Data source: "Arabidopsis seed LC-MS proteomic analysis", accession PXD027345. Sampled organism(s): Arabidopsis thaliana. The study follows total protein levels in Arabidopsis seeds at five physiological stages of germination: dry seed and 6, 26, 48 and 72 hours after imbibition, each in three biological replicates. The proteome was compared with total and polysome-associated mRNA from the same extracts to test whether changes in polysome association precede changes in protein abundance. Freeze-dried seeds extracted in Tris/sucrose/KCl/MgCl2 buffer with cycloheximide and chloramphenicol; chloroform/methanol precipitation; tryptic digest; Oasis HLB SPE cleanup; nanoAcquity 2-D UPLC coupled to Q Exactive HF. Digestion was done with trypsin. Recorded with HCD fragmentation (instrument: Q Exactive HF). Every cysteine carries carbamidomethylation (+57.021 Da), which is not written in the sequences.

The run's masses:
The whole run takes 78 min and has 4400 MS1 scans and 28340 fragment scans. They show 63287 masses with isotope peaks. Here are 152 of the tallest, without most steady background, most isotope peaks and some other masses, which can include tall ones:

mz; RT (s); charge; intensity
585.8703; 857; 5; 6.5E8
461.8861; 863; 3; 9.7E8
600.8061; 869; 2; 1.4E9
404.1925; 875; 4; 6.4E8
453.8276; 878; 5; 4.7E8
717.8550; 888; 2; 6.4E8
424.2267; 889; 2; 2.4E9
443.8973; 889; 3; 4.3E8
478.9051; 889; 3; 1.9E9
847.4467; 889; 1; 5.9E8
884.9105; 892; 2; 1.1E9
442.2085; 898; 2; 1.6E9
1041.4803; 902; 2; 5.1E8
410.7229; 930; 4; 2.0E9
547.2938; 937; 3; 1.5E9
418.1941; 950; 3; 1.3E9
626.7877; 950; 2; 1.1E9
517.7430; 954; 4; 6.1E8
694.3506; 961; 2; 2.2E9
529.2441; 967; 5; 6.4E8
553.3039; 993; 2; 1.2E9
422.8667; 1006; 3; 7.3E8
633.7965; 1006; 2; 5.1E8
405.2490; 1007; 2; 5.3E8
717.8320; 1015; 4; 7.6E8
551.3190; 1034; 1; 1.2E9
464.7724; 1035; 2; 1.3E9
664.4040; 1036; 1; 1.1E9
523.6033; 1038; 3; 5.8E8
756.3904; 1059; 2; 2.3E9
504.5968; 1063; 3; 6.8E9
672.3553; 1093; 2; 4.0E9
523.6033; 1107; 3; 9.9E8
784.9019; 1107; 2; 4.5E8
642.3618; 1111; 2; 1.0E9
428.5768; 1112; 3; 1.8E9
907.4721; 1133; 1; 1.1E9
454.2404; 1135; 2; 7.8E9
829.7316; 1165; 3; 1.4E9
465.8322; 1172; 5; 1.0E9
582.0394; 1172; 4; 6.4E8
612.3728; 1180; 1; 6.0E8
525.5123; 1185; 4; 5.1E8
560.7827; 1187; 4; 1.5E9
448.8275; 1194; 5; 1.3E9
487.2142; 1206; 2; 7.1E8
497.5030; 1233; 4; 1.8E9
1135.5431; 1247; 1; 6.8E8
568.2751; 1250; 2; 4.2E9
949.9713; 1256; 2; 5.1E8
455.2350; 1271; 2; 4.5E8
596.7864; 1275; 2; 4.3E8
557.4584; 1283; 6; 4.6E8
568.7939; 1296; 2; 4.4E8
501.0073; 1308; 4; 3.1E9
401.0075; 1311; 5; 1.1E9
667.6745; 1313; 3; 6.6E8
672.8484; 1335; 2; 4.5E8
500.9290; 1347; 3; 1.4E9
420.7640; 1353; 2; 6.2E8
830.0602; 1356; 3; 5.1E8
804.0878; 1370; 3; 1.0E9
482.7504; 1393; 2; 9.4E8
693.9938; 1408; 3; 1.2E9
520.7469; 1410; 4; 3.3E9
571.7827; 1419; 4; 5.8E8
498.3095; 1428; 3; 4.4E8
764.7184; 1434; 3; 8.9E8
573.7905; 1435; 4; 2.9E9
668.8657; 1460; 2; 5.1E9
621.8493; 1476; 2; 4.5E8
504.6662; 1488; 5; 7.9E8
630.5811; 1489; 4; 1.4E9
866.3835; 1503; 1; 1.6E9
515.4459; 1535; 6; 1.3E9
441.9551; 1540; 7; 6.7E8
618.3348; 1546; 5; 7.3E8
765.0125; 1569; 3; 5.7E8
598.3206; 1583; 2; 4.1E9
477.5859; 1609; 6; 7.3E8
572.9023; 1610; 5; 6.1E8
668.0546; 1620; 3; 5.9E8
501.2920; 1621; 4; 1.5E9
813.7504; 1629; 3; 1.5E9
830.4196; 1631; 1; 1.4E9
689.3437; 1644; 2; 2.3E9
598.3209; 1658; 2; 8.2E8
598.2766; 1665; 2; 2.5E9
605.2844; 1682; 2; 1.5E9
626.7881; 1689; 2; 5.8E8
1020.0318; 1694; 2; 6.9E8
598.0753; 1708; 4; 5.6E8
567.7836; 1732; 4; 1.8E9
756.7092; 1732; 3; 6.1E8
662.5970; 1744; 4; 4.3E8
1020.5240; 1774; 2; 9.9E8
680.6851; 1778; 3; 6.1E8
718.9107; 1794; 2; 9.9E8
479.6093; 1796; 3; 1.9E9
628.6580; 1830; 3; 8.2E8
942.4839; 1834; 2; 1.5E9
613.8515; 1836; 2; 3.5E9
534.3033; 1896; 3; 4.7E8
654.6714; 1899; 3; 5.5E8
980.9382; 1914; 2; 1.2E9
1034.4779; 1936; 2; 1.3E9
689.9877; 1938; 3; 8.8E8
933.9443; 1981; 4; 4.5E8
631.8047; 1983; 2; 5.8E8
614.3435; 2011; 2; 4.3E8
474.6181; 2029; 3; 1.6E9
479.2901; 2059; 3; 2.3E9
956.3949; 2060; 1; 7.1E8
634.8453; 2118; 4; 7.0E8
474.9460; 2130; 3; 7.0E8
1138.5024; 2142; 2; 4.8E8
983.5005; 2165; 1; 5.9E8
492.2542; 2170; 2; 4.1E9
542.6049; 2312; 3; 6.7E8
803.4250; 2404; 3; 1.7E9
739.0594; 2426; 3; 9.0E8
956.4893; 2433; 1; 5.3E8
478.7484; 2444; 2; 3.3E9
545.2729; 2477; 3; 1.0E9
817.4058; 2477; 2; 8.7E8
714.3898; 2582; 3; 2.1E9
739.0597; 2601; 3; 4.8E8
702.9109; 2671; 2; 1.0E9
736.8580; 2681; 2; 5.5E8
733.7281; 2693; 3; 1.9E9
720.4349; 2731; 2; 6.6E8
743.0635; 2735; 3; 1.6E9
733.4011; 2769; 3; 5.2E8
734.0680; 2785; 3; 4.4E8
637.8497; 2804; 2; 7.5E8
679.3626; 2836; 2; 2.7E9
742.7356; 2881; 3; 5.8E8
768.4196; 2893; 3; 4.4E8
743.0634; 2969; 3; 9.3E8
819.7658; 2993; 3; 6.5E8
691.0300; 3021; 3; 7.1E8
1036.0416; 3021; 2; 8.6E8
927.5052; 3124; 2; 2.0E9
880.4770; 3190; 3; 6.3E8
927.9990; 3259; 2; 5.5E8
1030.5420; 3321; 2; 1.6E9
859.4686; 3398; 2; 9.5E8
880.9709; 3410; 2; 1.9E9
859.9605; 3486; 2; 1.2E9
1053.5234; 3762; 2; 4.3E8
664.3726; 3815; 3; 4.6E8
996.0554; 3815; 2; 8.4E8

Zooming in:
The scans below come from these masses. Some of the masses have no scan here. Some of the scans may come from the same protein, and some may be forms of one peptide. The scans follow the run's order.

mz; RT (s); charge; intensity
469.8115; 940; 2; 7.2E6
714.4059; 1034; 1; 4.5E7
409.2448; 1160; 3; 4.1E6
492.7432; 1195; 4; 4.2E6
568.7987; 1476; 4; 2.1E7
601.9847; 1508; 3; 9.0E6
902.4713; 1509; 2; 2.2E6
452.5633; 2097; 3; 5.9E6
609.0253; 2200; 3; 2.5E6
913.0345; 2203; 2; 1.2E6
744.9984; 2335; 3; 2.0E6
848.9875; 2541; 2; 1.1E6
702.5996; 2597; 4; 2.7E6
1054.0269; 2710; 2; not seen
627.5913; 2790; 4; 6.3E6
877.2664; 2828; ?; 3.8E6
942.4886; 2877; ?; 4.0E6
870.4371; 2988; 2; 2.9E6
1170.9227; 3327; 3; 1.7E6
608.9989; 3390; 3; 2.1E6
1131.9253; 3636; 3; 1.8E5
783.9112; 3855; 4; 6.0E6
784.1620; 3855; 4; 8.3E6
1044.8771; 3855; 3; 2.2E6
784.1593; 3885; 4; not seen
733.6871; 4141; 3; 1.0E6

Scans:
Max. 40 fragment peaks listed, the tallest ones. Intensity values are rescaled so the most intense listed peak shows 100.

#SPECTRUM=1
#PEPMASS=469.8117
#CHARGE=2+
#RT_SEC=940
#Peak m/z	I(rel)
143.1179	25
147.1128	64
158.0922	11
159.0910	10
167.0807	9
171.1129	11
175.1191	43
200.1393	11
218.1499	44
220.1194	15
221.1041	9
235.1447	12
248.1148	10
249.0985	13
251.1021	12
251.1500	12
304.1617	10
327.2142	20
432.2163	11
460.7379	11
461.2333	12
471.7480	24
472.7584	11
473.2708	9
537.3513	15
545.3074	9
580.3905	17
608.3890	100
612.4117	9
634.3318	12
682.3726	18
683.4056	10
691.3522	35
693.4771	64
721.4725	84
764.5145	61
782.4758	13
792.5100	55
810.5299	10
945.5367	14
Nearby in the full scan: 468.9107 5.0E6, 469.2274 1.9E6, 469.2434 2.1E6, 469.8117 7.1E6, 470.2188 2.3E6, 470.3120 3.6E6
Candidate: AVRPIALAK (confident)
From: Dihydropyrimidine dehydrogenase (NADP(+)), chloroplastic (PYD1, Q9LVI9)
Explained peaks:
mz,ion
147.1128,y1
218.1499,y2
612.4117,y6
171.1129,b2
327.2142,b3
537.3513,b5
608.3890,b6
721.4725,b7
792.5100,b8
200.1393,y2-H2O
143.1179,a2
580.3905,a6
693.4771,a7
764.5145,a8

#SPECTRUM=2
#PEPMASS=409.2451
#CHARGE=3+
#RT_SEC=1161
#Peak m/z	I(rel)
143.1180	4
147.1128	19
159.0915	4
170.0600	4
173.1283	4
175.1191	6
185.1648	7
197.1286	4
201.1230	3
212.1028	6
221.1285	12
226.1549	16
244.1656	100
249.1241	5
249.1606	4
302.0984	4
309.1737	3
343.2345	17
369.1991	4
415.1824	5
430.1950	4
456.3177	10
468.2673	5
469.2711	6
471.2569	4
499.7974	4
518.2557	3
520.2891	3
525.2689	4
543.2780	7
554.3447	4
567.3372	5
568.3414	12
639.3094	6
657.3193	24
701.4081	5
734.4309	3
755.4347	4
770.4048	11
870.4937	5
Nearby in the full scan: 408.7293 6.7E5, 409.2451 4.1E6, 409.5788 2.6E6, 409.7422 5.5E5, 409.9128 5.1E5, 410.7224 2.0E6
Candidate: AGVKDEGLIVPK (confident)
From: hypothetical protein (AT9943_LOCUS3315, A0A7G2E0K4)
Explained peaks:
mz,ion
147.1128,y1
244.1656,y2
343.2345,y3
456.3177,y4
870.4937,y8
499.7974,y9++
471.2569,b5
657.3193,b7
770.4048,b8
226.1549,y2-H2O
639.3094,b7-H2O
197.1286,internal VP
302.0984,internal DEG
415.1824,internal DEGL
430.1950,internal KDEG

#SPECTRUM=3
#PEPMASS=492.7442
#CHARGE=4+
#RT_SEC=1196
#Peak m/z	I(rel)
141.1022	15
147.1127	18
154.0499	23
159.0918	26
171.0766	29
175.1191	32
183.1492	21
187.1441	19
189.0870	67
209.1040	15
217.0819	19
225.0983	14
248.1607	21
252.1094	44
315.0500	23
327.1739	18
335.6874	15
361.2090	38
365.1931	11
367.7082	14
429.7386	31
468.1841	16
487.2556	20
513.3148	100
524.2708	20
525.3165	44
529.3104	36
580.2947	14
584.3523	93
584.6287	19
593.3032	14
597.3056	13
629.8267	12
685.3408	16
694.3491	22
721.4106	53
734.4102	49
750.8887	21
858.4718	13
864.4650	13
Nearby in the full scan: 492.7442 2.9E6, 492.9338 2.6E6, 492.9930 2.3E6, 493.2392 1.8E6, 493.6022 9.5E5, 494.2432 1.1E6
Candidate: SEGGHIEVWDHHAPQLR (likely)
Explained peaks:
mz,ion
175.1191,y1
513.3148,y4
584.3523,y5
721.4106,y6
361.2090,y6++
858.4718,y7
429.7386,y7++
487.2556,y8++
580.2947,y9++
629.8267,y10++
694.3491,y11++
750.8887,y12++
584.6287,y15+++
217.0819,b2
468.1841,b5
685.3408,y11-H2O++
189.0870,a2
209.1040,internal HA
252.1094,internal GGH
365.1931,internal GGHI
159.0918,imm W

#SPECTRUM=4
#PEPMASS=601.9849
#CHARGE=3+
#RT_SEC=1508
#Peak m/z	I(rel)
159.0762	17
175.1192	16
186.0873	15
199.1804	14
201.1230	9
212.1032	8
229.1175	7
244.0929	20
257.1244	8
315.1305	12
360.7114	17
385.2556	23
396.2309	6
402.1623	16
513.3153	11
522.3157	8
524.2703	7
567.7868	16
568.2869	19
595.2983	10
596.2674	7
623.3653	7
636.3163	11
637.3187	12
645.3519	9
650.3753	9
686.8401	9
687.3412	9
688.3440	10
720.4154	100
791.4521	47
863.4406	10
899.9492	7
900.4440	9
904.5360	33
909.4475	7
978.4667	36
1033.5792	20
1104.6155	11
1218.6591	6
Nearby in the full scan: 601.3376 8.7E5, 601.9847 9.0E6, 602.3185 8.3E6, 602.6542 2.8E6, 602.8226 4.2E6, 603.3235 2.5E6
Candidate: SAQDIANAELAPTHPIR (confident)
From: 14-3-3-like protein GF14 omega (GRF2, Q01525)
Explained peaks:
mz,ion
175.1192,y1
385.2556,y3
522.3157,y4
623.3653,y5
720.4154,y6
360.7114,y6++
791.4521,y7
396.2309,y7++
904.5360,y8
1033.5792,y9
1104.6155,y10
1218.6591,y11
645.3519,y12++
159.0762,b2
402.1623,b4
186.0873,internal AN
201.1230,internal DI-CO
229.1175,internal DI
244.0929,internal QD
257.1244,internal ANA
315.1305,internal AQD

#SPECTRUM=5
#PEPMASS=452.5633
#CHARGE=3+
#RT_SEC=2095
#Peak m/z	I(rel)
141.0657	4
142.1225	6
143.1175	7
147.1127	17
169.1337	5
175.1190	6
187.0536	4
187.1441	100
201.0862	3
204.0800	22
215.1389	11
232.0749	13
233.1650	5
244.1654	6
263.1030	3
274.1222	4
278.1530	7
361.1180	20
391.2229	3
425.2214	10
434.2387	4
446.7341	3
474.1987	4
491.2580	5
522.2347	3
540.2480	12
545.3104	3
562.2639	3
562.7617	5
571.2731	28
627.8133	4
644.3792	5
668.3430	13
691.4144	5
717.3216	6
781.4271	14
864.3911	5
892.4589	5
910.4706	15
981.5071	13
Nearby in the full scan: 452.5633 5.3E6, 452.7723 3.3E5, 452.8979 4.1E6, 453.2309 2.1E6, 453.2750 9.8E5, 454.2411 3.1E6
Candidate: TLCAELKDFMK (confident)
From: Dihydropyrimidine dehydrogenase (NADP(+)), chloroplastic (PYD1, Q9LVI9)
Explained peaks:
mz,ion
147.1127,y1
278.1530,y2
425.2214,y3
540.2480,y4
668.3430,y5
781.4271,y6
910.4706,y7
981.5071,y8
491.2580,y8++
571.2731,y9++
627.8133,y10++
215.1389,b2
522.2347,y4-H2O
892.4589,y7-H2O
446.7341,y7-H2O++
562.2639,y9-H2O++
562.7617,y9-NH3++
187.1441,a2
201.0862,internal AE
204.0800,internal CA-CO
232.0749,internal CA
263.1030,internal DF
274.1222,internal LC
361.1180,internal CAE
474.1987,internal LCAE

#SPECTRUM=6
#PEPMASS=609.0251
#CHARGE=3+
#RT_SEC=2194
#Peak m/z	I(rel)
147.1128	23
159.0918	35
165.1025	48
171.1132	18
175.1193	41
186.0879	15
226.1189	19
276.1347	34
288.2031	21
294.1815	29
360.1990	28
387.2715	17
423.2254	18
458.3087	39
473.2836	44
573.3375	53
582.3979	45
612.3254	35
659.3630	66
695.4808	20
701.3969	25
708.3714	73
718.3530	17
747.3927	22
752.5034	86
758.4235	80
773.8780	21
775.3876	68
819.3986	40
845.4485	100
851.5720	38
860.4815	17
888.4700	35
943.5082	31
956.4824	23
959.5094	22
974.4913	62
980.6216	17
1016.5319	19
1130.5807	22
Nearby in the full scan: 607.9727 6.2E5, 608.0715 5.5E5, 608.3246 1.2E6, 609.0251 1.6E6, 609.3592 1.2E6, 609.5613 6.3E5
Candidate: KLVAGLLGVESGQDAVIR (confident)
From: hypothetical protein (AT9943_LOCUS3315, A0A7G2E0K4)
Explained peaks:
mz,ion
175.1193,y1
288.2031,y2
387.2715,y3
458.3087,y4
573.3375,y5
701.3969,y6
758.4235,y7
845.4485,y8
423.2254,y8++
974.4913,y9
1130.5807,y11
582.3979,b6
695.4808,b7
752.5034,b8
851.5720,b9
980.6216,b10
956.4824,y9-H2O
171.1132,internal VA
186.0879,internal GQ

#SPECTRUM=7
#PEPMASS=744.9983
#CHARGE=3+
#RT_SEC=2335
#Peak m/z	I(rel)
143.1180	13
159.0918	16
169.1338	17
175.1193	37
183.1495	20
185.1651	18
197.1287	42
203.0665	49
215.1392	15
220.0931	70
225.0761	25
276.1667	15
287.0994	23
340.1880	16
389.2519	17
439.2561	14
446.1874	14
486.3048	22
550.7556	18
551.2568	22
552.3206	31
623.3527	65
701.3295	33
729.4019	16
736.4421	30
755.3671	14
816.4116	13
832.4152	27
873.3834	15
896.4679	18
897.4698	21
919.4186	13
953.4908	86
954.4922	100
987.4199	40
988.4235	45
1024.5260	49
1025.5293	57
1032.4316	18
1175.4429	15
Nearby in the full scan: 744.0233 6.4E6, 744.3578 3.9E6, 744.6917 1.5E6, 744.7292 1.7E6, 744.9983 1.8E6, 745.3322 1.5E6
Candidate: SDKDWTGDGFVKETESMVSN at M+1 (possible)
From: Dihydropyrimidine dehydrogenase (NADP(+)), chloroplastic (PYD1, Q9LVI9), if the peptide is right
Explained peaks:
mz,ion
220.0931,y2
203.0665,b2
446.1874,b4
159.0918,imm W

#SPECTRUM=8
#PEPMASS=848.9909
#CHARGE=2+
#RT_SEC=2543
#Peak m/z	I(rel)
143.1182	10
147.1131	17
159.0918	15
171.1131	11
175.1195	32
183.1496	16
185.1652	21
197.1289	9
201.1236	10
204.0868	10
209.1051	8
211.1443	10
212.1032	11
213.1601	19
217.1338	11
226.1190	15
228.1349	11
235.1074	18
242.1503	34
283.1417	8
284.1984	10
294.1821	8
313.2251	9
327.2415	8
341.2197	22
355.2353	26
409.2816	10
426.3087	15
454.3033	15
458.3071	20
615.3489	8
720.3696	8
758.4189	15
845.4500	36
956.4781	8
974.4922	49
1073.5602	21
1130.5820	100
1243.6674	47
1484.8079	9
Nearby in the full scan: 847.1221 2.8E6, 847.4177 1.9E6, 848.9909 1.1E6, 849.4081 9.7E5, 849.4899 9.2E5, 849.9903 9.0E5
Relative to scan 6, the neutral mass is about 128.09 Da lighter. Recurring here: scan 6's y1, y4, y7, y8, y9 and y11. Shifted by that mass: that scan's b6 to 454.3033 (b5 here).
Candidate: LVAGLLGVESGQDAVIR (probable)
From: hypothetical protein (AT9943_LOCUS3315, A0A7G2E0K4)
Explained peaks:
mz,ion
175.1195,y1
458.3071,y4
758.4189,y7
845.4500,y8
974.4922,y9
1073.5602,y10
1130.5820,y11
1243.6674,y12
1484.8079,y15
213.1601,b2
284.1984,b3
341.2197,b4
454.3033,b5
956.4781,y9-H2O
185.1652,a2
313.2251,a4
426.3087,a5
143.1182,internal VA-CO
171.1131,internal VA
228.1349,internal VAG
242.1503,internal AGL
355.2353,internal AGLL

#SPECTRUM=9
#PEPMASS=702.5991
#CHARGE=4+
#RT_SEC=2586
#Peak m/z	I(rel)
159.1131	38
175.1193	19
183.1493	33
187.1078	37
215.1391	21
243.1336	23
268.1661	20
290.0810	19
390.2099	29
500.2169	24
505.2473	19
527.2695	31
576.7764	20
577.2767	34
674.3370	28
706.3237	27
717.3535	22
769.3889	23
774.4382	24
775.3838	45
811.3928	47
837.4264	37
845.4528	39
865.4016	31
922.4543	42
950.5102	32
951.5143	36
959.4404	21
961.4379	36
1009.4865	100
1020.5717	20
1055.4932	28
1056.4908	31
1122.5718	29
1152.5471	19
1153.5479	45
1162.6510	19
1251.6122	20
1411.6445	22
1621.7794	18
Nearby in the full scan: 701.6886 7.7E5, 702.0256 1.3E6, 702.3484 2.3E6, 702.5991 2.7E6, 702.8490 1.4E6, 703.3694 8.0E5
Candidate: VSVTNPYSHSIPICEISFTFHSAGR at M+1 (probable)
From: Probable desiccation-related protein LEA14 (LEA14, O03983)
Explained peaks:
mz,ion
175.1193,y1
390.2099,y4
527.2695,y5
674.3370,y6
775.3838,y7
922.4543,y8
1009.4865,y9
505.2473,y9++
1122.5718,y10
1251.6122,y11
1411.6445,y12
706.3237,y12++
1621.7794,y14
811.3928,y14++
1153.5479,y20++
187.1078,b2
268.1661,b3-H2O
159.1131,a2
215.1391,internal EI-CO
243.1336,internal EI
290.0810,internal CE
500.2169,internal PICE

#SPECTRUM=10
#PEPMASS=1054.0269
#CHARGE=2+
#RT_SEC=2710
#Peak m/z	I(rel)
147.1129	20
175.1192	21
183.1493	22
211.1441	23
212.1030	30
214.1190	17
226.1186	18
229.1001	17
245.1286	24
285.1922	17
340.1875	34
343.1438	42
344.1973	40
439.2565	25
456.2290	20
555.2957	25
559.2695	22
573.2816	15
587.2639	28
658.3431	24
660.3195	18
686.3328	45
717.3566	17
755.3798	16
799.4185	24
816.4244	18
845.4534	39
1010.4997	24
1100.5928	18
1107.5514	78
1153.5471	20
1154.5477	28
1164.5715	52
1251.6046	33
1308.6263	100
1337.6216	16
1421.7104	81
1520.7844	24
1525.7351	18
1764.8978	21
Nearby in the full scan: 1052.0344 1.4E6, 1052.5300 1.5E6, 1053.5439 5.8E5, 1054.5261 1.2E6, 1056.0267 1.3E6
Candidate: MPNPFVIGSGPPGTNYTVMK (confident)
From: Dihydropyrimidine dehydrogenase (NADP(+)), chloroplastic (PYD1, Q9LVI9)
Explained peaks:
mz,ion
147.1129,y1
755.3798,y6
1010.4997,y9
1107.5514,y10
1164.5715,y11
1308.6263,y13
1421.7104,y14
1520.7844,y15
1764.8978,y17
229.1001,b2
343.1438,b3
587.2639,b5
686.3328,b6
799.4185,b7
559.2695,a5
658.3431,a6
212.1030,internal PN
245.1286,internal PF
344.1973,internal PFV
555.2957,internal PNPFV

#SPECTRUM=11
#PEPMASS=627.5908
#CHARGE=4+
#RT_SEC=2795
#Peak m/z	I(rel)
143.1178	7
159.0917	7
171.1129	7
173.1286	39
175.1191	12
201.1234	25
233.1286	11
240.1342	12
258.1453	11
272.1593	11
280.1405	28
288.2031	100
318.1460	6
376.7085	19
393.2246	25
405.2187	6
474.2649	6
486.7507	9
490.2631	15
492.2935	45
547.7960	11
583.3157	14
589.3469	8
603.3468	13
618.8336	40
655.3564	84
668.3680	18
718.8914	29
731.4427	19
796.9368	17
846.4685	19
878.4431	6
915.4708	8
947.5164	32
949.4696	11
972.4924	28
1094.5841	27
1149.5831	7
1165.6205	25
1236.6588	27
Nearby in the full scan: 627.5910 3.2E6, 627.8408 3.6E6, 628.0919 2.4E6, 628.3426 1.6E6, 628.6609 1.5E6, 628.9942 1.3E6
Candidate: AAHIVYPYGVTVAAFTDKISDLR (confident)
From: hypothetical protein (AT9943_LOCUS3315, A0A7G2E0K4)
Explained peaks:
mz,ion
175.1191,y1
288.2031,y2
490.2631,y4
603.3468,y5
731.4427,y6
846.4685,y7
947.5164,y8
474.2649,y8++
1094.5841,y9
547.7960,y9++
1165.6205,y10
583.3157,y10++
1236.6588,y11
618.8336,y11++
668.3680,y12++
718.8914,y13++
796.9368,y15++
280.1405,b3
393.2246,b4
492.2935,b5
655.3564,b6
376.7085,b7++
915.4708,b8
972.4924,b9
486.7507,b9++
143.1178,internal VA-CO
171.1129,internal VA
173.1286,internal VT-CO
201.1234,internal VT
240.1342,internal GVT-H2O
258.1453,internal GVT
272.1593,internal TVA
318.1460,internal PYG

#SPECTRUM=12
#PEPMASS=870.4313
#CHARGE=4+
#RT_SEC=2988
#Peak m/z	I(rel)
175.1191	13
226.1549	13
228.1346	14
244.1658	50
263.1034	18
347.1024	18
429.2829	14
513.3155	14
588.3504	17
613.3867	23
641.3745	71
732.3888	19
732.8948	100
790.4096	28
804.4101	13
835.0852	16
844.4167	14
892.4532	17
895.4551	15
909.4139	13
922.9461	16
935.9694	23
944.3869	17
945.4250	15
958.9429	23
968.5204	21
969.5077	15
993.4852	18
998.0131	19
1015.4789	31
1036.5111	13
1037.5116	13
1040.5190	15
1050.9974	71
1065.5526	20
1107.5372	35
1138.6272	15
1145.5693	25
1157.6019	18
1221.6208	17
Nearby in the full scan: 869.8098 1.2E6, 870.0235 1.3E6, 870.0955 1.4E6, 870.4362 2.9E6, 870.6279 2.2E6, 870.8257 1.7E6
Candidate: unknown

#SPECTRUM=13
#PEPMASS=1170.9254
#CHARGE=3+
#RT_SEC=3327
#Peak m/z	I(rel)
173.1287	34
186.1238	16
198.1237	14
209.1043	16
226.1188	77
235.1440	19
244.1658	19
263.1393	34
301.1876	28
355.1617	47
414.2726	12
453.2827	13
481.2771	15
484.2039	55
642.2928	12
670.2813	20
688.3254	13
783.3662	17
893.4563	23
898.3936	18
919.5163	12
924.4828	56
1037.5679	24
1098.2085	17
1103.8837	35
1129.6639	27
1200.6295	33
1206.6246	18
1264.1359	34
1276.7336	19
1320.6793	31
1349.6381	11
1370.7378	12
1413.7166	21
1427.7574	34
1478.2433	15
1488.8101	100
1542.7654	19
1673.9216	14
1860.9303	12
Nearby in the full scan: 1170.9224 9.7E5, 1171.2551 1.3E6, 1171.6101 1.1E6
Candidate: SIPQEEWLDTTCVNYGKPDFPLQYTLLGPK at M+1 (probable)
From: Putative methylesterase 6 (MES6, F4IMK2)
Explained peaks:
mz,ion
244.1658,y2
301.1876,y3
414.2726,y4
919.5163,y8
1129.6639,y10
1276.7336,y11
1488.8101,y13
1673.9216,y15
1206.6246,y21++
1264.1359,y22++
1320.6793,y23++
1413.7166,y24++
1478.2433,y25++
1542.7654,y26++
1103.8837,y28+++
173.1287,a2
355.1617,internal PQE
484.2039,internal PQEE
670.2813,internal PQEEW
783.3662,internal PQEEWL

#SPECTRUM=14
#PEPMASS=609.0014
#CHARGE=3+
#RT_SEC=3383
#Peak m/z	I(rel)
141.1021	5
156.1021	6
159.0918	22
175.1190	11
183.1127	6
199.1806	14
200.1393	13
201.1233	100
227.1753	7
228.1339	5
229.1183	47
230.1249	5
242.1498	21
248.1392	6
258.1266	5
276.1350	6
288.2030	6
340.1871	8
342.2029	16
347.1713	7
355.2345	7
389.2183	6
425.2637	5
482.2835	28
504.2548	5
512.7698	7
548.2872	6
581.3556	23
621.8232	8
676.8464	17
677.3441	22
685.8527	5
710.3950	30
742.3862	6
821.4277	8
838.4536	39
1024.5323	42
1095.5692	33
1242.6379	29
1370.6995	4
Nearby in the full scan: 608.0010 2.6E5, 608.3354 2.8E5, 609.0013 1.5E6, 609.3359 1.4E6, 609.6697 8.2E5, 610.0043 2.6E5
Candidate: DIILQFAWQEVGHLR (confident)
From: hypothetical protein (AT9943_LOCUS3315, A0A7G2E0K4)
Explained peaks:
mz,ion
175.1190,y1
288.2030,y2
425.2637,y3
482.2835,y4
581.3556,y5
710.3950,y6
838.4536,y7
1024.5323,y8
512.7698,y8++
1095.5692,y9
548.2872,y9++
1242.6379,y10
621.8232,y10++
1370.6995,y11
685.8527,y11++
229.1183,b2
342.2029,b3
821.4277,y7-NH3
504.2548,y8-NH3++
676.8464,y11-H2O++
677.3441,y11-NH3++
201.1233,a2
199.1806,internal II-CO
227.1753,internal II
242.1498,internal LQ
248.1392,internal QF-CO
276.1350,internal QF
347.1713,internal QFA
355.2345,internal ILQ
389.2183,internal LQF
159.0918,imm W

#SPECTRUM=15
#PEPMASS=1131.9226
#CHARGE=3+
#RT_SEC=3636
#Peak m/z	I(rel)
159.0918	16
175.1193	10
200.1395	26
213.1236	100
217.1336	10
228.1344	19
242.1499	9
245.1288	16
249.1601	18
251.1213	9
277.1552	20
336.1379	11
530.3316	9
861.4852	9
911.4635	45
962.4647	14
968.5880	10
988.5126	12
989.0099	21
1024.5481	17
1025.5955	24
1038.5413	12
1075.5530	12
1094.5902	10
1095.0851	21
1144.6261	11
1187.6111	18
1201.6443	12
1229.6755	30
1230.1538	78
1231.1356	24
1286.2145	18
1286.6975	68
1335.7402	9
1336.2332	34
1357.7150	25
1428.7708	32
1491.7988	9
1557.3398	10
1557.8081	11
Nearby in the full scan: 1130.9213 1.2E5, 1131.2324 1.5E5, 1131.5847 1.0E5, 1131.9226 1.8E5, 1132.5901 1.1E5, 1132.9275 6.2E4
Candidate: FMGAEGQVIGNVLVGN[Deamidated]ELSLSFDRTPEEILR at M+2 (probable)
From: hypothetical protein (AT9943_LOCUS3315, A0A7G2E0K4)
Explained peaks:
mz,ion
175.1193,y1
530.3316,y4
989.0099,y17++
1038.5413,y18++
1095.0851,y19++
1144.6261,y20++
1201.6443,y21++
1230.1538,y22++
1286.6975,y23++
1336.2332,y24++
1428.7708,y26++
1557.3398,y29++
336.1379,b3
251.1213,a2

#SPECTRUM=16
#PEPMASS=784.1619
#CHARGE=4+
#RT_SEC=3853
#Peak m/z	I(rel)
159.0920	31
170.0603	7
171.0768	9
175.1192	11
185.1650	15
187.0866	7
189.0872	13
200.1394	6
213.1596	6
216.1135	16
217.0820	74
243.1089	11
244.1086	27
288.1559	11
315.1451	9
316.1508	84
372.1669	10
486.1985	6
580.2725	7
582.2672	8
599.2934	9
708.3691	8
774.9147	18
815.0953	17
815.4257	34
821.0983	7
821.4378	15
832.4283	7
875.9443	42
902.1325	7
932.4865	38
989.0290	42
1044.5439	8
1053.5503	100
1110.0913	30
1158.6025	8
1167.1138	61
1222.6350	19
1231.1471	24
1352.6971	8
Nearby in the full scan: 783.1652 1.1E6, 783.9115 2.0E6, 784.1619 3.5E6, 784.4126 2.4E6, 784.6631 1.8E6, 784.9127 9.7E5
Candidate: TDVIGWQNIELISDRPLETMLKEFER at M+1 (confident)
From: Dihydropyrimidine dehydrogenase (NADP(+)), chloroplastic (PYD1, Q9LVI9)
Explained peaks:
mz,ion
175.1192,y1
580.2725,y4
708.3691,y5
1053.5503,y8
774.9147,y12++
832.4283,y13++
875.9443,y14++
932.4865,y15++
989.0290,y16++
1110.0913,y18++
1167.1138,y19++
1231.1471,y20++
821.0983,y20+++
1352.6971,y22++
902.1325,y22+++
217.0820,b2
316.1508,b3
1044.5439,y17-H2O++
1158.6025,y19-NH3++
1222.6350,y20-NH3++
189.0872,a2
288.1559,a3
185.1650,internal VI-CO
213.1596,internal VI
216.1135,internal GW-CO
243.1089,internal QN
244.1086,internal GW
315.1451,internal WQ
372.1669,internal GWQ
159.0920,imm W
821.4378,y20+++ isotope

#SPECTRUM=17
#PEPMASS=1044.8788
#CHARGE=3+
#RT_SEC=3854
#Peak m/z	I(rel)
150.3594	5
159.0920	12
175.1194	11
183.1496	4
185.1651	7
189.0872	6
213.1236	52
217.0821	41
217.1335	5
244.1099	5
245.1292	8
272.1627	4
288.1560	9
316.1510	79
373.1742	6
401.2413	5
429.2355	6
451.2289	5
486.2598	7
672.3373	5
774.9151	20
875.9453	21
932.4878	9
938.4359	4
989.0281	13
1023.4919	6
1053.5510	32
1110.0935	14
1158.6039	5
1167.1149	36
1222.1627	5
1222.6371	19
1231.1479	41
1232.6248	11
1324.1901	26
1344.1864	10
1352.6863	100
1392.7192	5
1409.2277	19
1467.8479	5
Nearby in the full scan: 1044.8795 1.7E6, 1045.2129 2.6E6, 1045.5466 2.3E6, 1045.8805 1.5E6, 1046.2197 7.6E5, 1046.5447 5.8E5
Candidate: TDVIGWQNIELISDRPLETMLKEFER (confident)
From: Dihydropyrimidine dehydrogenase (NADP(+)), chloroplastic (PYD1, Q9LVI9)
Explained peaks:
mz,ion
175.1194,y1
451.2289,y3
1053.5510,y8
1392.7192,y11
774.9151,y12++
875.9453,y14++
932.4878,y15++
989.0281,y16++
1110.0935,y18++
1167.1149,y19++
1231.1479,y20++
1324.1901,y21++
1352.6863,y22++
1409.2277,y23++
217.0821,b2
316.1510,b3
429.2355,b4
486.2598,b5
672.3373,b6
1158.6039,y19-NH3++
1222.6371,y20-NH3++
1344.1864,y22-NH3++
189.0872,a2
288.1560,a3
401.2413,a4
244.1099,internal GW
159.0920,imm W

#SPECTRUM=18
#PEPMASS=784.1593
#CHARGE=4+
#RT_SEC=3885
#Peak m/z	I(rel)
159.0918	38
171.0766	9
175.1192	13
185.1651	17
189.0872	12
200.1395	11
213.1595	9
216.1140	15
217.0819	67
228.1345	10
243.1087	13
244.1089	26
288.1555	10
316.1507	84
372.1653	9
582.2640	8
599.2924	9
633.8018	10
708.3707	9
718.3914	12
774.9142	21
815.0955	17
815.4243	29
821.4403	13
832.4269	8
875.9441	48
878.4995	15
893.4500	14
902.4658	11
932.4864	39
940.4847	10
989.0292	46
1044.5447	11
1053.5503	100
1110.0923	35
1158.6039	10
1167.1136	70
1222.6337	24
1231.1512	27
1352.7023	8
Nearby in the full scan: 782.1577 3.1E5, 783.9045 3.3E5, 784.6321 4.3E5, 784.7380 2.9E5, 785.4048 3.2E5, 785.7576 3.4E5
Candidate: TDVIGWQNIELISDRPLETMLKEFER at M+1 (confident)
From: Dihydropyrimidine dehydrogenase (NADP(+)), chloroplastic (PYD1, Q9LVI9)
Explained peaks:
mz,ion
175.1192,y1
708.3707,y5
1053.5503,y8
774.9142,y12++
832.4269,y13++
875.9441,y14++
932.4864,y15++
989.0292,y16++
1110.0923,y18++
1167.1136,y19++
1231.1512,y20++
1352.7023,y22++
217.0819,b2
316.1507,b3
1044.5447,y17-H2O++
1158.6039,y19-NH3++
1222.6337,y20-NH3++
189.0872,a2
288.1555,a3
185.1651,internal VI-CO
200.1395,internal NI-CO
213.1595,internal VI
216.1140,internal GW-CO
228.1345,internal NI
243.1087,internal QN
244.1089,internal GW
372.1653,internal GWQ
159.0918,imm W

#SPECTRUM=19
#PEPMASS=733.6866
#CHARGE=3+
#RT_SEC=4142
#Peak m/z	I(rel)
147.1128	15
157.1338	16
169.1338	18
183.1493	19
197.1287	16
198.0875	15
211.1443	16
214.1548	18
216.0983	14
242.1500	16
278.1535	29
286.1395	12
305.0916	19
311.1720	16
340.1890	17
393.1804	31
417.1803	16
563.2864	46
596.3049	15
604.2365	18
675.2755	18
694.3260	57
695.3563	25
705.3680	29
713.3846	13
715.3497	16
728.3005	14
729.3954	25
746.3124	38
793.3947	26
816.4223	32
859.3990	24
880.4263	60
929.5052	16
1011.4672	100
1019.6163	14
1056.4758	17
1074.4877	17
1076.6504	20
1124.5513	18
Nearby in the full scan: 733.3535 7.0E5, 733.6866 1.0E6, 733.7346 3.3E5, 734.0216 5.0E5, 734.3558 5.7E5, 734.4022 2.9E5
Candidate: SGCEGIAAINTIMSVMGIDMK at M+1 (confident)
From: Dihydropyrimidine dehydrogenase (NADP(+)), chloroplastic (PYD1, Q9LVI9)
Explained peaks:
mz,ion
147.1128,y1
278.1535,y2
393.1804,y3
563.2864,y5
694.3260,y6
793.3947,y7
880.4263,y8
1011.4672,y9
1124.5513,y10
305.0916,b3
604.2365,b6
675.2755,b7
746.3124,b8
859.3990,b9
1074.4877,b11
728.3005,b8-H2O
1056.4758,b11-H2O
198.0875,internal NT-H2O
216.0983,internal NT
242.1500,internal GIA
286.1395,internal GID
417.1803,internal MGID

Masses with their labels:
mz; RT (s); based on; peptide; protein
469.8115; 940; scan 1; AVRPIALAK; PYD1
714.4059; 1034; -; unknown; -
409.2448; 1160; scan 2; AGVKDEGLIVPK; hypothetical protein (A0A7G2E0K4)
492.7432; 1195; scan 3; SEGGHIEVWDHHAPQLR (uncertain); -
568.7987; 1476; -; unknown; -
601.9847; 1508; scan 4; SAQDIANAELAPTHPIR; GRF2
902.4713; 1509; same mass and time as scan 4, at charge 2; SAQDIANAELAPTHPIR; GRF2
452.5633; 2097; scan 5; TLCAELKDFMK; PYD1
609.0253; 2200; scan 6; KLVAGLLGVESGQDAVIR; hypothetical protein (A0A7G2E0K4)
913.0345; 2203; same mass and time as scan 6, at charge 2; KLVAGLLGVESGQDAVIR; hypothetical protein (A0A7G2E0K4)
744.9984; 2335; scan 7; SDKDWTGDGFVKETESMVSN at M+1 (uncertain); PYD1, if the peptide is right
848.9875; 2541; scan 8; LVAGLLGVESGQDAVIR; hypothetical protein (A0A7G2E0K4)
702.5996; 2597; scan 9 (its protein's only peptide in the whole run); VSVTNPYSHSIPICEISFTFHSAGR at M+1; LEA14 (rests on one peptide)
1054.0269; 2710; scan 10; MPNPFVIGSGPPGTNYTVMK; PYD1
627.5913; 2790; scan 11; AAHIVYPYGVTVAAFTDKISDLR; hypothetical protein (A0A7G2E0K4)
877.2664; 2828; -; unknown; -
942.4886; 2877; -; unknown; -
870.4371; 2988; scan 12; unknown; -
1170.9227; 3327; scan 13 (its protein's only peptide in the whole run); SIPQEEWLDTTCVNYGKPDFPLQYTLLGPK at M+1; MES6 (rests on one peptide)
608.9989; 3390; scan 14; DIILQFAWQEVGHLR; hypothetical protein (A0A7G2E0K4)
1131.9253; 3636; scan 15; FMGAEGQVIGNVLVGN[Deamidated]ELSLSFDRTPEEILR at M+2; hypothetical protein (A0A7G2E0K4)
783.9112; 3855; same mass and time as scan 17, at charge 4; TDVIGWQNIELISDRPLETMLKEFER; PYD1
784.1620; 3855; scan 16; TDVIGWQNIELISDRPLETMLKEFER at M+1; PYD1
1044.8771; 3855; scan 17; TDVIGWQNIELISDRPLETMLKEFER; PYD1
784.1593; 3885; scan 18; TDVIGWQNIELISDRPLETMLKEFER at M+1; PYD1
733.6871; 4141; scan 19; SGCEGIAAINTIMSVMGIDMK at M+1; PYD1

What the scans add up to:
- Scans 1, 5, 10, 16, 17, 18 and 19: 5 peptides of Dihydropyrimidine dehydrogenase (NADP(+)), chloroplastic (PYD1, Q9LVI9). These scans cover residues 61-80, 122-147, 247-267, 288-296 and 353-363 of its 426 residues. Scan 7 may belong here too.
- Scans 2, 6, 8, 11, 14 and 15: 6 peptides of hypothetical protein (AT9943_LOCUS3315, A0A7G2E0K4). These scans cover residues 98-112, 191-208, 215-237 and 243-285 of its 319 residues.